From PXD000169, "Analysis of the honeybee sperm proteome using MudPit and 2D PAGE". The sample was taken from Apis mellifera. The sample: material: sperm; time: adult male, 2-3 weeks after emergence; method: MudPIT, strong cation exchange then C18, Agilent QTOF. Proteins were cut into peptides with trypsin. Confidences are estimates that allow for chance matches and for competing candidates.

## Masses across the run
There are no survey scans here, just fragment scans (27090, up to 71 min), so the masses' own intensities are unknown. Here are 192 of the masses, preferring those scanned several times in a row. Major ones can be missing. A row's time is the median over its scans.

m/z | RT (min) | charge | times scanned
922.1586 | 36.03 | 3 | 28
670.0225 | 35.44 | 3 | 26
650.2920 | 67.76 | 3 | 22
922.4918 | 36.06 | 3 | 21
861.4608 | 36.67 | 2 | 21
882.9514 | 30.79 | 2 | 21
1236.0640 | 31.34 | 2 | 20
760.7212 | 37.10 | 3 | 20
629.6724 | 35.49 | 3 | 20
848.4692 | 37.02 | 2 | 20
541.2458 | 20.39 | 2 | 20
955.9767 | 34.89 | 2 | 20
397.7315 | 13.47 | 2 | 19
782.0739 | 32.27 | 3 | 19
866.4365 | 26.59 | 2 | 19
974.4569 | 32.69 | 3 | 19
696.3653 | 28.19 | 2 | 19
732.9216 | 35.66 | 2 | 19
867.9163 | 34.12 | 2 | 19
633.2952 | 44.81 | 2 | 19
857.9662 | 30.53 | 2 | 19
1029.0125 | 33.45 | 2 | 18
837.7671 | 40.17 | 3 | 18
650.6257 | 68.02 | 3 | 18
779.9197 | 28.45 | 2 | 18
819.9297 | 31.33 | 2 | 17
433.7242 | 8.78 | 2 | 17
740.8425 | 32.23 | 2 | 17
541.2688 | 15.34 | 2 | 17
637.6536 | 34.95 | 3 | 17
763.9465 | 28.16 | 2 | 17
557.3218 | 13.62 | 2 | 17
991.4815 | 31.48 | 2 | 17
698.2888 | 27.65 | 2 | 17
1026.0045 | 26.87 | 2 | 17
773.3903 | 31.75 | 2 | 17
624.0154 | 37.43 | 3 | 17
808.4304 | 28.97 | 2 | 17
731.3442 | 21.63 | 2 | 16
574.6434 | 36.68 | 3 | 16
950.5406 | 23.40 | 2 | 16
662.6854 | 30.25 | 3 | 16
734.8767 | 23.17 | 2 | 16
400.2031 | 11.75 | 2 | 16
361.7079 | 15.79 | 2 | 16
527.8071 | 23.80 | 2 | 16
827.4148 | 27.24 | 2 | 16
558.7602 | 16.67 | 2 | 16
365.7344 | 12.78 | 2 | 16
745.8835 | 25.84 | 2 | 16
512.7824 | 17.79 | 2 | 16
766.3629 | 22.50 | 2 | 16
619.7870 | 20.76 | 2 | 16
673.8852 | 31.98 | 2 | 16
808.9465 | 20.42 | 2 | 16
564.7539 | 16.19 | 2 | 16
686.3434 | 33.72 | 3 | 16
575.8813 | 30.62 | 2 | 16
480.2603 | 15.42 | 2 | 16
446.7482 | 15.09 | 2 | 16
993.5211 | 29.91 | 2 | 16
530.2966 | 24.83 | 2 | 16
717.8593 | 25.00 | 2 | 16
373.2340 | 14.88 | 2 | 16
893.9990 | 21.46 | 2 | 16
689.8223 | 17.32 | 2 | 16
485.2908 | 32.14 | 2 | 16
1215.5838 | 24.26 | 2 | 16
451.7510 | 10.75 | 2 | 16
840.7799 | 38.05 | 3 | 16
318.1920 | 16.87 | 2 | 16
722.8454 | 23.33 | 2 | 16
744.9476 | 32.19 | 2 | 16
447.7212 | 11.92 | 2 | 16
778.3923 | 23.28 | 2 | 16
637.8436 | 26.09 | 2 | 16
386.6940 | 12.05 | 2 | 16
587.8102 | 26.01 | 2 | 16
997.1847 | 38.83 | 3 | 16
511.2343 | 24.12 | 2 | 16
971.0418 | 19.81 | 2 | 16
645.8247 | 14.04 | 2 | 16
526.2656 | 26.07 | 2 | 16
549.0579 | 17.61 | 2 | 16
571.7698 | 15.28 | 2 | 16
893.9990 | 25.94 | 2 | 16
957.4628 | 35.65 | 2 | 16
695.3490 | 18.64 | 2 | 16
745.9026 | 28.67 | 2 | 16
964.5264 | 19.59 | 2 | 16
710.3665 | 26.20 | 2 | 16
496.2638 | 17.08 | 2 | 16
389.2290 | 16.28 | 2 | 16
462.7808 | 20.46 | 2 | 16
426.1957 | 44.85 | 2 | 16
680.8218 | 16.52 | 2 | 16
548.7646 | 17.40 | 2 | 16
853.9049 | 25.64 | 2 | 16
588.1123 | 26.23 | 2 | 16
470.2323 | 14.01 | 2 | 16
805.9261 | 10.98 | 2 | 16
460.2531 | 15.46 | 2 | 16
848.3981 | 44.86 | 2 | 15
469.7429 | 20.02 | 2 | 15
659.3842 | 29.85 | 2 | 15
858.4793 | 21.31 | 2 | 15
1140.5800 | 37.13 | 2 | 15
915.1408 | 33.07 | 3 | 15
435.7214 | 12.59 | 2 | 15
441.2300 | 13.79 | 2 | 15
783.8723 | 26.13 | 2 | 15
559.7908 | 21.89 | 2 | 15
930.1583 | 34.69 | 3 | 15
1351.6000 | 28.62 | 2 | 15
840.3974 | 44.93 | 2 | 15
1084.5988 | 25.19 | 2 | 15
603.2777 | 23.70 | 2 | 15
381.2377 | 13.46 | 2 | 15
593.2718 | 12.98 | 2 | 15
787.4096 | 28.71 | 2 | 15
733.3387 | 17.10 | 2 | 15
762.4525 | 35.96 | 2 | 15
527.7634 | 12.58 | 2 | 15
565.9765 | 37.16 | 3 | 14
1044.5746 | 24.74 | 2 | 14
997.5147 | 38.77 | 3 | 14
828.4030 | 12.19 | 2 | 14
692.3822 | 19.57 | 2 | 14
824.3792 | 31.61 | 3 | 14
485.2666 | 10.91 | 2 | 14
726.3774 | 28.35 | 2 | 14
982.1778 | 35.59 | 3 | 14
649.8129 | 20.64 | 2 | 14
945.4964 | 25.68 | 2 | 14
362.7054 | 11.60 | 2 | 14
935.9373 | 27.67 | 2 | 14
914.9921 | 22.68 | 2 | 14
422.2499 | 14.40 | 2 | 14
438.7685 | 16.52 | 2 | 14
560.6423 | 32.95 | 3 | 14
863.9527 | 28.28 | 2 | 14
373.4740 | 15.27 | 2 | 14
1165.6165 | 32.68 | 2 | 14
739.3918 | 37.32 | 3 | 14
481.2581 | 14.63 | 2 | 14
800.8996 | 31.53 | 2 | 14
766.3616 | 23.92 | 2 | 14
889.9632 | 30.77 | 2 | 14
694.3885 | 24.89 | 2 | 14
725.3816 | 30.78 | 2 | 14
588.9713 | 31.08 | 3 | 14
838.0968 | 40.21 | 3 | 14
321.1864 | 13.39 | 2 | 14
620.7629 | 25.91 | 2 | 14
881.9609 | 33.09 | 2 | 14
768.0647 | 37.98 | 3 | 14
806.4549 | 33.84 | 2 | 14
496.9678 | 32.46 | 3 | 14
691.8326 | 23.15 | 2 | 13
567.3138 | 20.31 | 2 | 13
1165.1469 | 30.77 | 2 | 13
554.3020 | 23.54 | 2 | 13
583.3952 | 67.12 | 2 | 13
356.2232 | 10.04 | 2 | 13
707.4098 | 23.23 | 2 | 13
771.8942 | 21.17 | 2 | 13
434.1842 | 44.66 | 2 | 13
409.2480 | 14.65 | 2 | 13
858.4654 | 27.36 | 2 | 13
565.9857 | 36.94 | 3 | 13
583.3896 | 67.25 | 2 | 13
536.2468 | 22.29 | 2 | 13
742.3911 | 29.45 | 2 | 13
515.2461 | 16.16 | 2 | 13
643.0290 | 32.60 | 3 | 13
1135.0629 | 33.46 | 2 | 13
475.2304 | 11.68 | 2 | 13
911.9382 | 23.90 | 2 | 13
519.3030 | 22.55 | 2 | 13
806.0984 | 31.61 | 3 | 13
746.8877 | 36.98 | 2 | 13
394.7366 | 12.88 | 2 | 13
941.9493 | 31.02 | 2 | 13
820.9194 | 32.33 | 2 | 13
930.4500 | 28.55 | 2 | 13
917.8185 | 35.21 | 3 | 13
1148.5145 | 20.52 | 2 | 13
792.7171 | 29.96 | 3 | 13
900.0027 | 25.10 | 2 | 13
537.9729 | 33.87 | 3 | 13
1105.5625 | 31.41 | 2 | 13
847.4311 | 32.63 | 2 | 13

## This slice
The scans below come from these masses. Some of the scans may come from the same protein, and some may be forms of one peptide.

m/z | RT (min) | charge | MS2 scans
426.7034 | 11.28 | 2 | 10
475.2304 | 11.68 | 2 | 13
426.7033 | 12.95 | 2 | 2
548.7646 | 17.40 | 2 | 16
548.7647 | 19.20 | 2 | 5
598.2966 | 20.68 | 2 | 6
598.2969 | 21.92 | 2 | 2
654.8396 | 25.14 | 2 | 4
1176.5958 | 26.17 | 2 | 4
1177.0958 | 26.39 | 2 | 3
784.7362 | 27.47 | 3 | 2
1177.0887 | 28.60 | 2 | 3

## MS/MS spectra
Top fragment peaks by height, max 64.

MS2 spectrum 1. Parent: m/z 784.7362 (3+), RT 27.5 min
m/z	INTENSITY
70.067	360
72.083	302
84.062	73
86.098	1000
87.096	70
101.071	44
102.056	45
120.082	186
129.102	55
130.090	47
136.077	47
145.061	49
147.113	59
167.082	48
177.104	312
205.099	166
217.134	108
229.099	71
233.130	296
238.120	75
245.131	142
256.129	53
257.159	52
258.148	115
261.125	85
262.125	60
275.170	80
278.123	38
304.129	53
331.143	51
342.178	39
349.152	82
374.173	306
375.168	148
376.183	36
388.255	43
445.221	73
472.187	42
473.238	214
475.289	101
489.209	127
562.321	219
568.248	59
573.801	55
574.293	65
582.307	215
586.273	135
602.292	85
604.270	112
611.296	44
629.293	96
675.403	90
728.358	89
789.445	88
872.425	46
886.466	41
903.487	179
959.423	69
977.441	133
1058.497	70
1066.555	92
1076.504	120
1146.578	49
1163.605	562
Fragment assignments:
imm(P): 70.067
imm(V): 72.083
imm(L/I): 86.098
imm(Q): 101.071
imm(E): 102.056
imm(F): 120.082
y1-H2O: 129.102
y1-NH3: 130.090
imm(Y): 136.077
int(GS): 145.061
y1: 147.113
a2: 177.104
b2: 205.099
int(PF-CO): 217.134
int(PY-CO): 233.130
int(PSA-H2O): 238.120
int(PF): 245.131
int(PSA): 256.129
y2-H2O: 257.159
y2-NH3: 258.148
int(PY): 261.125
y2: 275.170
b4-H2O: 331.143
int(NNL): 342.178
b4: 349.152
int(PFE): 374.173
int(PYN): 375.168
int(FEV): 376.183
y3: 388.255
int(PFEV): 473.238
y4: 475.289
int(PYNN): 489.209
y5: 562.321
y10-NH3^2: 573.801
y10-NH3^2 isotope: 574.293
y10^2: 582.307
b7-H2O: 586.273
int(PYNNL): 602.292
b7: 604.270
int(PSAPFE): 629.293
y6: 675.403
y7: 789.445
y8-NH3: 886.466
y8: 903.487
b10-H2O: 959.423
b10: 977.441
b11-H2O: 1058.497
y9: 1066.555
b11: 1076.504
y10-NH3: 1146.578
y10: 1163.605
Ranked matches:
* GFGSPSAPFEVIPYNNLSSLQK, very high

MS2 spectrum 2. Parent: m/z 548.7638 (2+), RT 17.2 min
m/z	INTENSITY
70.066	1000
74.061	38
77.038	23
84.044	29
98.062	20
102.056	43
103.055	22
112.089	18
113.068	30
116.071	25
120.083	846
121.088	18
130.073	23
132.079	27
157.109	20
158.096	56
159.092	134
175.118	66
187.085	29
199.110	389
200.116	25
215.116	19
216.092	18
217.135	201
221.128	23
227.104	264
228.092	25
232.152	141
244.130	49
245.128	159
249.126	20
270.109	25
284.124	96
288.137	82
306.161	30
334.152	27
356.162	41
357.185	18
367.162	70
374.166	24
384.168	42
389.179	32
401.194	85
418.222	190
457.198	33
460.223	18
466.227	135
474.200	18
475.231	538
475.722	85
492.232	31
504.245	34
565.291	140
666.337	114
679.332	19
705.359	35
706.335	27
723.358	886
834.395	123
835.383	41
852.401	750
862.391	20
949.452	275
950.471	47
Fragment assignments:
imm(P): 70.066
imm(T): 74.061
imm(E-H2O): 84.044
imm(E): 102.056
imm(R-NH3): 112.089
imm(F): 120.083
imm(F) isotope: 121.088
y1-H2O: 157.109
imm(W): 159.092
y1: 175.118
int(PE-CO): 199.110
int(PE-CO) isotope: 200.116
y2-NH3: 215.116
a2: 217.135
int(TF-CO): 221.128
int(PE): 227.104
b2: 245.128
int(TF): 249.126
int(PEG): 284.124
int(FW-CO): 306.161
int(FW): 334.152
b3-H2O: 356.162
b3: 374.166
y3-NH3: 401.194
y3: 418.222
y8-H2O^2: 466.227
y8^2: 475.231
int(GTFW): 492.232
y4: 565.291
y5: 666.337
y6-NH3: 706.335
y6: 723.358
y7-H2O: 834.395
y7-NH3: 835.383
y7: 852.401
y8: 949.452
y8 isotope: 950.471
Ranked matches:
* FPEGTFWGR, very high

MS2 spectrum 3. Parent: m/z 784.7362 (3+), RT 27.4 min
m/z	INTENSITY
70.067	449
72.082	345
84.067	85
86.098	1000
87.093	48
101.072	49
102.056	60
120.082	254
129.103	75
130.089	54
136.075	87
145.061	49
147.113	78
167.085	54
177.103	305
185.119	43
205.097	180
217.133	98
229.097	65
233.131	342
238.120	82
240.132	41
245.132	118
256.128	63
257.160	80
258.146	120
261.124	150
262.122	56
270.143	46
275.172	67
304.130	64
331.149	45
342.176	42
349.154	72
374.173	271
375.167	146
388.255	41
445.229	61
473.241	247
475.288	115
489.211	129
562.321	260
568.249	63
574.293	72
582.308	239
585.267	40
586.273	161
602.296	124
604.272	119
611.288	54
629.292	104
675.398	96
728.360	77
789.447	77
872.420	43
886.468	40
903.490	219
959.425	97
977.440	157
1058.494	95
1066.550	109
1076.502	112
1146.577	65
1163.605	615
Same precursor as scan 1 and at about the same time. Shared peaks include scan 1's y4, y5, y6, y7, y8, y9, y10 and y10^2.
Fragment assignments:
imm(P): 70.067
imm(V): 72.082
imm(L/I): 86.098
imm(Q): 101.072
imm(E): 102.056
imm(F): 120.082
y1-H2O: 129.103
y1-NH3: 130.089
imm(Y): 136.075
int(GS): 145.061
y1: 147.113
a2: 177.103
b2: 205.097
int(PF-CO): 217.133
int(NN): 229.097
int(PY-CO): 233.131
int(PSA-H2O): 238.120
int(PF): 245.132
int(PSA): 256.128
y2-H2O: 257.160
y2-NH3: 258.146
int(PY): 261.124
b3: 262.122
y2: 275.172
int(NNL): 342.176
b4: 349.154
int(PFE): 374.173
int(PYN): 375.167
y3: 388.255
int(PFEV): 473.241
y4: 475.288
int(PYNN): 489.211
y5: 562.321
y10^2: 582.308
int(PYNNL): 602.296
b7: 604.272
int(PSAPFE): 629.292
y6: 675.398
y7: 789.447
y8-NH3: 886.468
y8: 903.490
b10-H2O: 959.425
b10: 977.440
b11-H2O: 1058.494
y9: 1066.550
b11: 1076.502
y10-NH3: 1146.577
y10: 1163.605
Ranked matches:
* GFGSPSAPFEVIPYNNLSSLQK, very high

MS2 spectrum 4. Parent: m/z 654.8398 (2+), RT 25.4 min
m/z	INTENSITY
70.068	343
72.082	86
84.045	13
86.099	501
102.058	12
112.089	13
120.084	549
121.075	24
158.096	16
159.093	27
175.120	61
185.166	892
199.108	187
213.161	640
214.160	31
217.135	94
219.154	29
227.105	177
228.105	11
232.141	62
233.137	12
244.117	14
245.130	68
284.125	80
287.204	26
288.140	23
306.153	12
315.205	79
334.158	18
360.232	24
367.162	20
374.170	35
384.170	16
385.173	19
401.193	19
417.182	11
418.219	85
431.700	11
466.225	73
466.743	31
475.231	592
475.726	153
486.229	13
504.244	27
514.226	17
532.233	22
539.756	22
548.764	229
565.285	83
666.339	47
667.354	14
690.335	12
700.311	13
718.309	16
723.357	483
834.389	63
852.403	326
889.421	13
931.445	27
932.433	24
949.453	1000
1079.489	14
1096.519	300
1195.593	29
Against scan 2, this peptide measures about 212.15 Da heavier. Shared peaks include scan 2's y1, y3, y4, y5, y6, y7, y8 and y8^2.
Fragment assignments:
imm(V): 72.082
imm(E-H2O): 84.045
imm(L/I): 86.099
imm(E): 102.058
imm(R-NH3): 112.089
imm(F): 120.084
y1-NH3: 158.096
imm(W): 159.093
y1: 175.120
a2: 185.166
int(PE-CO): 199.108
b2: 213.161
int(FP-CO): 217.135
int(PE): 227.105
int(PE) isotope: 228.105
y2: 232.141
int(FP): 245.130
int(PEG): 284.125
int(FW): 334.158
b3: 360.232
int(FPE): 374.170
int(PEGT): 385.173
y3-NH3: 401.193
y3: 418.219
y8-H2O^2: 466.225
y8^2: 475.231
y8^2 isotope: 475.726
y9-H2O^2: 539.756
y9^2: 548.764
y4: 565.285
y5: 666.339
y5 isotope: 667.354
y6: 723.357
y7-H2O: 834.389
y7: 852.403
y8-H2O: 931.445
y8-NH3: 932.433
y8: 949.453
y9-NH3: 1079.489
y9: 1096.519
y10: 1195.593
Ranked matches:
* IVFPEGTFWGR, very high

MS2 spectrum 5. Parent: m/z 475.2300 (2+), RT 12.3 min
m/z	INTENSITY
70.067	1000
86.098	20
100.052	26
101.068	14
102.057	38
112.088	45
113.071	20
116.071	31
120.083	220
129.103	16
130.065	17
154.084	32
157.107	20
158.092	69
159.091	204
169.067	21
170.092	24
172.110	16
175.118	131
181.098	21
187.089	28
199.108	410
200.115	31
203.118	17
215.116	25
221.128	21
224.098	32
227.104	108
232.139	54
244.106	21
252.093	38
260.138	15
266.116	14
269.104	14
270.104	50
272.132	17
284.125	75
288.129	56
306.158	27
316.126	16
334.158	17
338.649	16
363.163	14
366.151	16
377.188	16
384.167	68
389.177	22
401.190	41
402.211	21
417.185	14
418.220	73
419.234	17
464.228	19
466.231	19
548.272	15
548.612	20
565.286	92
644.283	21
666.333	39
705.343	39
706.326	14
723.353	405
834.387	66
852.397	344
Compared with scan 2, this peptide measures about 147.07 Da lighter. Shared peaks include that scan's y1, y3, y4, y5, y6 and y7. Shifted by that mass: that scan's b3 to 227.104 (b2 here).
Fragment assignments:
imm(P): 70.067
imm(E): 102.057
imm(R-NH3): 112.088
imm(F): 120.083
y1-H2O: 157.107
y1-NH3: 158.092
imm(W): 159.091
y1: 175.118
a2: 199.108
a2 isotope: 200.115
y2-NH3: 215.116
b2: 227.104
y2: 232.139
int(WG): 244.106
b3-H2O: 266.116
b3: 284.125
int(FW-CO): 306.158
int(FW): 334.158
y3-NH3: 401.190
y3: 418.220
y4: 565.286
y5: 666.333
y6-H2O: 705.343
y6-NH3: 706.326
y6: 723.353
y7-H2O: 834.387
y7: 852.397
Ranked matches:
* PEGTFWGR, very high

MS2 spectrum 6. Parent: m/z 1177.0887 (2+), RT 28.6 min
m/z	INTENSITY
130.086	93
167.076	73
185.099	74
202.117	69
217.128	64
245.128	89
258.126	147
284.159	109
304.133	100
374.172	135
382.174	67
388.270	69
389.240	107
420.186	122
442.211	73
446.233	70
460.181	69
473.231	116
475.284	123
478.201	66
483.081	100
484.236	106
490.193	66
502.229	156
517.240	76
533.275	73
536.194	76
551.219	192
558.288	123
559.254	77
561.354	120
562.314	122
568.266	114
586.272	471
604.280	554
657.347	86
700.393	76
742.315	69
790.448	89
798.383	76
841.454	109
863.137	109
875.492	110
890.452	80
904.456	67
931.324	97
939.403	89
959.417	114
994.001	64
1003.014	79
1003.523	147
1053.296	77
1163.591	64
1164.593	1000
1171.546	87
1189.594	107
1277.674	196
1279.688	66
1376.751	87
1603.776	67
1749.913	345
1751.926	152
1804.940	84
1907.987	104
Against scan 1, the neutral mass is about 0.98 Da heavier. The peaks in common include that scan's b7, y4 and y5. Moved by the same mass: that scan's y8 to 904.456, y10 to 1164.593.
Fragment assignments:
y1-NH3: 130.086
int(PF): 245.128
int(PFE): 374.172
y3: 388.270
y4: 475.284
int(PYNN(+0.98)): 490.193
y5: 562.314
b7-H2O: 586.272
b7: 604.280
y7: 790.448
y8: 904.456
b10-H2O: 959.417
y18-H2O^2: 994.001
y18^2: 1003.014
y18^2 isotope: 1003.523
y10: 1164.593
b12-H2O: 1171.546
b12: 1189.594
y11: 1277.674
y12: 1376.751
y15: 1749.913
y17: 1907.987
Ranked matches:
* GFGSPSAPFEVIPYNN(+0.98)LSSLQK, moderate
* GFGSPSAPFEVIPYN(+0.98)NLSSLQK, very low

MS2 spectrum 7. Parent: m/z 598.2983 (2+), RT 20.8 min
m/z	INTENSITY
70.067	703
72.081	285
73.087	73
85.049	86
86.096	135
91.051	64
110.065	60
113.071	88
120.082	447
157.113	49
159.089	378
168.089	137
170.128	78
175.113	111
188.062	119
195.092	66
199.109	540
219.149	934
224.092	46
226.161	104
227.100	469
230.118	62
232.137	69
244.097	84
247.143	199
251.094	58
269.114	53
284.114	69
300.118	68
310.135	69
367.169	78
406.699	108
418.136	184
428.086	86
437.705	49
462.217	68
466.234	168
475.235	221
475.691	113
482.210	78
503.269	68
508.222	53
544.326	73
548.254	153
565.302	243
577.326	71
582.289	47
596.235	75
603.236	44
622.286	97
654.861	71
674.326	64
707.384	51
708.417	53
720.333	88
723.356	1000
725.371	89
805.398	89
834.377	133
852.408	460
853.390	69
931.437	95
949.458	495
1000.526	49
Relative to scan 2, this peptide measures about 99.07 Da heavier. The peaks in common include that scan's y1, y4, y6, y7, y8 and y8^2.
Fragment assignments:
imm(P): 70.067
imm(V): 72.081
imm(F): 120.082
imm(W): 159.089
y1: 175.113
int(PE-CO): 199.109
a2: 219.149
int(PE): 227.100
y2: 232.137
b2: 247.143
y8-H2O^2: 466.234
y8^2: 475.235
y4-NH3: 548.254
y4: 565.302
y6: 723.356
y7-H2O: 834.377
y7: 852.408
y8-H2O: 931.437
y8: 949.458
Ranked matches:
* VFPEGTFWGR, very high

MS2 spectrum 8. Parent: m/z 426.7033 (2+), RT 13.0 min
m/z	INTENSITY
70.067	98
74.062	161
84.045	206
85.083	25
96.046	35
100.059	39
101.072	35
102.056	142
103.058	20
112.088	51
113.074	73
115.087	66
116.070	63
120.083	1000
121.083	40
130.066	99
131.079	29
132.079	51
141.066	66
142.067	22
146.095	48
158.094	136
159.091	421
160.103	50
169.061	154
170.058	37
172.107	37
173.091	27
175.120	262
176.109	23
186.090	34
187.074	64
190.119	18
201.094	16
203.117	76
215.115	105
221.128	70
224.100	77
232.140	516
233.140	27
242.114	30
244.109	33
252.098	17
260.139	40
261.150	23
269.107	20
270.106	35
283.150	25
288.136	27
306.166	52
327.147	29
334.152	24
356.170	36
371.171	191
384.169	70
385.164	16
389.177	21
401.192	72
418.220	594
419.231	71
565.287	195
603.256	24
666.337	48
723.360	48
Compared with scan 5, this peptide measures about 97.05 Da lighter. Shared peaks include scan 5's y1, y2, y3, y4, y5 and y6. Shifted by that mass: that scan's b3 to 187.074 (b2 here).
Fragment assignments:
imm(T): 74.062
imm(E-H2O): 84.045
a1: 102.056
a1 isotope: 103.058
imm(R-NH3): 112.088
imm(F): 120.083
imm(F) isotope: 121.083
y1-NH3: 158.094
imm(W): 159.091
b2-H2O: 169.061
y1: 175.120
b2: 187.074
y2-NH3: 215.115
y2: 232.140
y2 isotope: 233.140
int(WG): 244.109
b3-H2O: 270.106
y4^2: 283.150
int(FW-CO): 306.166
int(FW): 334.152
y3-NH3: 401.192
y3: 418.220
y4: 565.287
b5-H2O: 603.256
y5: 666.337
y6: 723.360
Ranked matches:
* EGTFWGR, very high

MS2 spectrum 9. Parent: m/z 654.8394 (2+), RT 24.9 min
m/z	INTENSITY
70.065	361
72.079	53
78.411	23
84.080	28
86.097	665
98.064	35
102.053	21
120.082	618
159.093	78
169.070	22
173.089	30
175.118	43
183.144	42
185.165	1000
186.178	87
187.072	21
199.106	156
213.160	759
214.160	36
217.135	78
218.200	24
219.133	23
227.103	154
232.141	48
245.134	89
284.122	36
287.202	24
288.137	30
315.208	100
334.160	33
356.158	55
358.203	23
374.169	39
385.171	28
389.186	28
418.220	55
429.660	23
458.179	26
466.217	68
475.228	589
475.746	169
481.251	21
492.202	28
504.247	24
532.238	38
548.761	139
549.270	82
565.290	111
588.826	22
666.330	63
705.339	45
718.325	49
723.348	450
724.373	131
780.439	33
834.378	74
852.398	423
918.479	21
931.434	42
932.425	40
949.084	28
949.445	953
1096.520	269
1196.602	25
Same precursor as scan 4. Recurring here: that scan's y4, y5, y6, y7, y8, y8^2, y9 and y9^2.
Fragment assignments:
imm(P): 70.065
imm(V): 72.079
imm(L/I): 86.097
imm(E): 102.053
imm(F): 120.082
imm(W): 159.093
y1: 175.118
a2: 185.165
int(EG): 187.072
int(PE-CO): 199.106
b2: 213.160
b2 isotope: 214.160
int(PE): 227.103
y2: 232.141
int(PEG): 284.122
int(FW): 334.160
int(FPE-H2O): 356.158
int(FPE): 374.169
int(PEGT): 385.171
y3: 418.220
y8-H2O^2: 466.217
y8^2: 475.228
int(PEGTF): 532.238
y9^2: 548.761
y9^2 isotope: 549.270
y4: 565.290
y5: 666.330
y6-H2O: 705.339
int(PEGTFW): 718.325
y6: 723.348
y7-H2O: 834.378
y7: 852.398
y8-H2O: 931.434
y8-NH3: 932.425
y8: 949.445
y9: 1096.520
Ranked matches:
* IVFPEGTFWGR, very high

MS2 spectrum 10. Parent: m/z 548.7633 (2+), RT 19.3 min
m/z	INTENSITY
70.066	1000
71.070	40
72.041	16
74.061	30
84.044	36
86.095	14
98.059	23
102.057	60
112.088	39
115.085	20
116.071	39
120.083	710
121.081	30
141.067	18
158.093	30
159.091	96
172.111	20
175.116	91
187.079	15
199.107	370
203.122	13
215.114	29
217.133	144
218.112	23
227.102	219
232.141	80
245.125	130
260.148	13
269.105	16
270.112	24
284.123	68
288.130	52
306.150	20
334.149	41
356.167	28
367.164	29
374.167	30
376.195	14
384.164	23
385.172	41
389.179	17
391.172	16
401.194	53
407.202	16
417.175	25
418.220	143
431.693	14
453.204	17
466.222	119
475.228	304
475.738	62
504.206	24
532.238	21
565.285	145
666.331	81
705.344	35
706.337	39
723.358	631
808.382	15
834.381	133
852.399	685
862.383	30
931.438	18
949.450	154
The same precursor as scan 2, but 2 min later. The peaks in common include scan 2's y1, y3, y4, y5, y6, y7, y8 and y8^2.
Fragment assignments:
imm(P): 70.066
imm(P) isotope: 71.070
imm(T): 74.061
imm(E-H2O): 84.044
imm(E): 102.057
imm(R-NH3): 112.088
imm(F): 120.083
y1-NH3: 158.093
imm(W): 159.091
y1: 175.116
int(PE-CO): 199.107
y2-NH3: 215.114
a2: 217.133
int(PE): 227.102
y2: 232.141
b2: 245.125
int(PEG): 284.123
int(FW): 334.149
b3-H2O: 356.167
b3: 374.167
int(PEGT): 385.172
int(FWG): 391.172
y3-NH3: 401.194
y3: 418.220
y8-H2O^2: 466.222
y8^2: 475.228
y8^2 isotope: 475.738
b5: 532.238
y4: 565.285
y5: 666.331
y6-H2O: 705.344
y6-NH3: 706.337
y6: 723.358
y7-H2O: 834.381
y7: 852.399
y8-H2O: 931.438
y8: 949.450
Ranked matches:
* FPEGTFWGR, very high

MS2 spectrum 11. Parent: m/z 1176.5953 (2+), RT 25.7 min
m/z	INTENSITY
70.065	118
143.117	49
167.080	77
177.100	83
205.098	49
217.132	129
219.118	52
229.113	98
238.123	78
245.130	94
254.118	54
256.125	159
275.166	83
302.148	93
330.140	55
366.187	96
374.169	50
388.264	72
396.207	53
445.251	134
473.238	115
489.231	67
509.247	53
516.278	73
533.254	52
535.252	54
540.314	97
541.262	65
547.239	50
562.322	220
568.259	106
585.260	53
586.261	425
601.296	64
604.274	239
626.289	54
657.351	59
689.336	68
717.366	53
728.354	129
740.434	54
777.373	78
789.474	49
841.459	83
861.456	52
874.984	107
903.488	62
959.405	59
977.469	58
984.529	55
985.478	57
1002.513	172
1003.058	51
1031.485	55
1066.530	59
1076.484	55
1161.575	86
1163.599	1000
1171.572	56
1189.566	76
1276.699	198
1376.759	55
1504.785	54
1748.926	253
The same neutral mass as scan 1, at another charge, but 2 min earlier. Recurring here: that scan's b2, b7, b11, y2, y3, y5, y8 and y10.
Fragment assignments:
imm(P): 70.065
a2: 177.100
b2: 205.098
int(PF-CO): 217.132
int(PSA-H2O): 238.123
int(PF): 245.130
int(PSA): 256.125
y2: 275.166
int(PFE): 374.169
y3: 388.264
int(PFEV): 473.238
b6: 533.254
y5: 562.322
b7-H2O: 586.261
b7: 604.274
int(PYNNLS): 689.336
y7: 789.474
y15^2: 874.984
y8: 903.488
b10-H2O: 959.405
b10: 977.469
y18^2: 1002.513
y9: 1066.530
b11: 1076.484
y10: 1163.599
b12-H2O: 1171.572
b12: 1189.566
y11: 1276.699
y13: 1504.785
y15: 1748.926
Ranked matches:
* GFGSPSAPFEVIPYNNLSSLQK, very high

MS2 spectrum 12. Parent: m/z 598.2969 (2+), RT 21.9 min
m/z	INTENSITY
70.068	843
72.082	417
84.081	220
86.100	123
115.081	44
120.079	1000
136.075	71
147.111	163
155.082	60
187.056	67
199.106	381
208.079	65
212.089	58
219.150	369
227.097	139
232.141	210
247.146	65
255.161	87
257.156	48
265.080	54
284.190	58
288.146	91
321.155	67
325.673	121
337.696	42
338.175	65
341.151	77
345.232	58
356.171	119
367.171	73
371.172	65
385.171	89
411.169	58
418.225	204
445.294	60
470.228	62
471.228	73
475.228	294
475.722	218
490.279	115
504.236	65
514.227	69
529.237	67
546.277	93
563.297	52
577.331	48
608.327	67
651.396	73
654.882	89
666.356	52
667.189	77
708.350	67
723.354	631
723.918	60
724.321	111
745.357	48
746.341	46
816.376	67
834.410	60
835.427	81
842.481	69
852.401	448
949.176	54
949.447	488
The same precursor as scan 7. Shared peaks include that scan's b2, y2, y6, y7, y8 and y8^2.
Fragment assignments:
imm(V): 72.082
imm(F): 120.079
a2: 219.150
y2: 232.141
b2: 247.146
int(PEGT): 385.171
y3: 418.225
y8^2: 475.228
y8^2 isotope: 475.722
y5: 666.356
y6: 723.354
y7-H2O: 834.410
y7: 852.401
y8: 949.447
Ranked matches:
* VFPEGTFWGR, very high

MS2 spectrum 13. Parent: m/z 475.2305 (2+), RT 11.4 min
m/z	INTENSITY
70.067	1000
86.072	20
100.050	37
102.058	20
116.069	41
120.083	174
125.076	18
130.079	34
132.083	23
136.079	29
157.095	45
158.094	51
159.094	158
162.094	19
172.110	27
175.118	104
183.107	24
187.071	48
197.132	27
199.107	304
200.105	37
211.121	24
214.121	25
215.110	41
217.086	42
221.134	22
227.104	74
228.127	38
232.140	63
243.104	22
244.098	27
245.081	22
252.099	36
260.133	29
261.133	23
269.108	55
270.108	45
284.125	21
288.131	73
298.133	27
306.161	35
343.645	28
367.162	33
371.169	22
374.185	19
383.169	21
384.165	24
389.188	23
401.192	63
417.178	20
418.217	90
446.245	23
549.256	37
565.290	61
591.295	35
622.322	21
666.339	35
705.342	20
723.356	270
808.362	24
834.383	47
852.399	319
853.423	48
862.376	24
The same precursor as scan 5. Recurring here: scan 5's b3, y1, y2, y3, y4, y5, y6 and y7.
Fragment assignments:
imm(P): 70.067
imm(E): 102.058
imm(F): 120.083
y1-NH3: 158.094
imm(W): 159.094
y1: 175.118
int(EG): 187.071
a2: 199.107
y2-NH3: 215.110
b2: 227.104
y2: 232.140
b3: 284.125
b4-H2O: 367.162
y3-NH3: 401.192
y3: 418.217
y4: 565.290
y5: 666.339
y6-H2O: 705.342
y6: 723.356
y7-H2O: 834.383
y7: 852.399
Ranked matches:
* PEGTFWGR, very high

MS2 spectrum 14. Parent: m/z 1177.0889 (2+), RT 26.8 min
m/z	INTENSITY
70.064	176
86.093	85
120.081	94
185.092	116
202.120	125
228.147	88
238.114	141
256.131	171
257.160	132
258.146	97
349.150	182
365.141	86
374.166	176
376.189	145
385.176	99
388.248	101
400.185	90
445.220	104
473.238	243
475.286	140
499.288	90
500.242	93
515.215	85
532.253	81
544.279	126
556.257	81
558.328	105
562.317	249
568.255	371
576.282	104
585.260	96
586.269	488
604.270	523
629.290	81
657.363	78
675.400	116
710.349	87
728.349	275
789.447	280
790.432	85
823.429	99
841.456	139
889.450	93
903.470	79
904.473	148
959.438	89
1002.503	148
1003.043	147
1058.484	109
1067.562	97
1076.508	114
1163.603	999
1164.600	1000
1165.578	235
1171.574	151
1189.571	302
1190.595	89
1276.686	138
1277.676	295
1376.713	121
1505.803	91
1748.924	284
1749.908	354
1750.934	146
Relative to scan 1, the neutral mass is about 0.98 Da heavier. Shared peaks include scan 1's b4, b7, b11, y3, y4, y5, y6 and y7. Shifted by that mass: that scan's y8 to 904.473, y10 to 1164.600.
Fragment assignments:
imm(P): 70.064
imm(L/I): 86.093
imm(F): 120.081
int(SP): 185.092
int(PSA): 256.131
y2-H2O: 257.160
y2-NH3: 258.146
b4: 349.150
int(PFE): 374.166
int(FEV): 376.189
y3: 388.248
int(PFEV): 473.238
y4: 475.286
b6-H2O: 515.215
y5: 562.317
a7: 576.282
b7-H2O: 586.269
b7: 604.270
int(PSAPFE): 629.290
y6: 675.400
y7: 789.447
y8: 904.473
b10-H2O: 959.438
y18^2: 1003.043
b11-H2O: 1058.484
y9: 1067.562
b11: 1076.508
y10: 1164.600
b12-H2O: 1171.574
b12: 1189.571
y11: 1277.676
y12: 1376.713
y13: 1505.803
y15: 1749.908
y15 isotope: 1750.934
Ranked matches:
* GFGSPSAPFEVIPYN(+0.98)NLSSLQK, low
* GFGSPSAPFEVIPYNN(+0.98)LSSLQK, very low

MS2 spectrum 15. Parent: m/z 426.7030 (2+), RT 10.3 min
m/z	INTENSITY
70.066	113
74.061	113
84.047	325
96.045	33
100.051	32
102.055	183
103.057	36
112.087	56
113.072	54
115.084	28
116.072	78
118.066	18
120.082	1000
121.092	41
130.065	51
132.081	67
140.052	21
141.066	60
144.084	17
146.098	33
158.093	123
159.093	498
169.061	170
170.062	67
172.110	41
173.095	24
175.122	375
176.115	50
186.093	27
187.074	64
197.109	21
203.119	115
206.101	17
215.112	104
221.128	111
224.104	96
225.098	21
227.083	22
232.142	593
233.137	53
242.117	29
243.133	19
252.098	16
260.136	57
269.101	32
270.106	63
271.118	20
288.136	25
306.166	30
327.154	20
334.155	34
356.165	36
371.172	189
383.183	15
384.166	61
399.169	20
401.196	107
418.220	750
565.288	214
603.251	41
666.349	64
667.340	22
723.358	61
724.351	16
Same precursor as scan 8, but 3 min earlier. Recurring here: scan 8's b2, y1, y2, y3, y4, y5 and y6.
Fragment assignments:
imm(T): 74.061
imm(E-H2O): 84.047
a1: 102.055
a1 isotope: 103.057
imm(R-NH3): 112.087
imm(F): 120.082
y1-NH3: 158.093
imm(W): 159.093
b2-H2O: 169.061
y1: 175.122
b2: 187.074
y2-NH3: 215.112
y2: 232.142
a3: 260.136
b3-H2O: 270.106
int(FW-CO): 306.166
int(FW): 334.155
y3-NH3: 401.196
y3: 418.220
y4: 565.288
b5-H2O: 603.251
y5: 666.349
y6: 723.358
y6 isotope: 724.351
Ranked matches:
* EGTFWGR, very high

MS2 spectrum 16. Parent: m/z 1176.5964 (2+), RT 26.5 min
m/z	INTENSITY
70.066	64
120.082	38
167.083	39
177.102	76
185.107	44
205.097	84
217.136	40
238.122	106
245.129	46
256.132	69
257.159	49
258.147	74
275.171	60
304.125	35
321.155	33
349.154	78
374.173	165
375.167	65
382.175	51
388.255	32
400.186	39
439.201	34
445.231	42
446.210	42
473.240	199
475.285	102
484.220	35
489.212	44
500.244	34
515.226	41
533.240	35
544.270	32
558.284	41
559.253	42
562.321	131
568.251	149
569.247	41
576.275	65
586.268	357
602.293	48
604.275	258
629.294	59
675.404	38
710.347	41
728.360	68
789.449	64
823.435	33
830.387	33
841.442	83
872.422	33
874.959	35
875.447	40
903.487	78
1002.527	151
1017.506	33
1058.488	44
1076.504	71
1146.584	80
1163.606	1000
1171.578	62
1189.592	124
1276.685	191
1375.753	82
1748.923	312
The same precursor as scan 11. The peaks in common include that scan's y2, y3, y5, y8, y10, y11, y15 and y18^2.
Fragment assignments:
imm(P): 70.066
imm(F): 120.082
a2: 177.102
b2: 205.097
int(PF-CO): 217.136
int(PSA-H2O): 238.122
int(PF): 245.129
int(PSA): 256.132
y2-H2O: 257.159
y2-NH3: 258.147
y2: 275.171
a4: 321.155
b4: 349.154
int(PFE): 374.173
int(PYN): 375.167
y3: 388.255
b5: 446.210
int(PFEV): 473.240
y4: 475.285
int(PYNN): 489.212
int(PSAPF): 500.244
b6-H2O: 515.226
b6: 533.240
y5: 562.321
a7: 576.275
b7-H2O: 586.268
int(PYNNL): 602.293
b7: 604.275
int(PSAPFE): 629.294
y6: 675.404
y7: 789.449
b9-H2O: 830.387
y15^2: 874.959
y15^2 isotope: 875.447
y8: 903.487
y18^2: 1002.527
b11-H2O: 1058.488
b11: 1076.504
y10-NH3: 1146.584
y10: 1163.606
b12-H2O: 1171.578
b12: 1189.592
y11: 1276.685
y12: 1375.753
y15: 1748.923
Ranked matches:
* GFGSPSAPFEVIPYNNLSSLQK, very high

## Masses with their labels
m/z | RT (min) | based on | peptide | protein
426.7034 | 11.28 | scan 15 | EGTFWGR | Ornithine aminotransferase, mitochondrial (A0A7M7IW91)
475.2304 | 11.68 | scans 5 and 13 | PEGTFWGR | Ornithine aminotransferase, mitochondrial (A0A7M7IW91)
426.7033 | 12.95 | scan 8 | EGTFWGR | Ornithine aminotransferase, mitochondrial (A0A7M7IW91)
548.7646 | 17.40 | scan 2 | FPEGTFWGR | Ornithine aminotransferase, mitochondrial (A0A7M7IW91)
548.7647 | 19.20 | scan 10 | FPEGTFWGR | Ornithine aminotransferase, mitochondrial (A0A7M7IW91)
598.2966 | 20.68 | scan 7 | VFPEGTFWGR | Ornithine aminotransferase, mitochondrial (A0A7M7IW91)
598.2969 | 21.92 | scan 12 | VFPEGTFWGR | Ornithine aminotransferase, mitochondrial (A0A7M7IW91)
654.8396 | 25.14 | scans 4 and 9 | IVFPEGTFWGR | Ornithine aminotransferase, mitochondrial (A0A7M7IW91)
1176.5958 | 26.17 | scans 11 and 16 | GFGSPSAPFEVIPYNNLSSLQK | Ornithine aminotransferase, mitochondrial (A0A7M7IW91)
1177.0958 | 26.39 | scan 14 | GFGSPSAPFEVIPYN(+0.98)NLSSLQK (site uncertain) | Ornithine aminotransferase, mitochondrial (A0A7M7IW91)
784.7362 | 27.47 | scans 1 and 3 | GFGSPSAPFEVIPYNNLSSLQK | Ornithine aminotransferase, mitochondrial (A0A7M7IW91)
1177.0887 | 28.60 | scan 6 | GFGSPSAPFEVIPYNN(+0.98)LSSLQK (site uncertain) | Ornithine aminotransferase, mitochondrial (A0A7M7IW91)

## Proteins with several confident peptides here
- Scans 1, 2, 3, 4, 5, 6, 7, 8, 9, 10, 11, 12, 13, 14, 15 and 16: 6 peptides of Ornithine aminotransferase, mitochondrial (410582, A0A7M7IW91). These scans cover residues 159-169 and 246-267 of its 490 residues.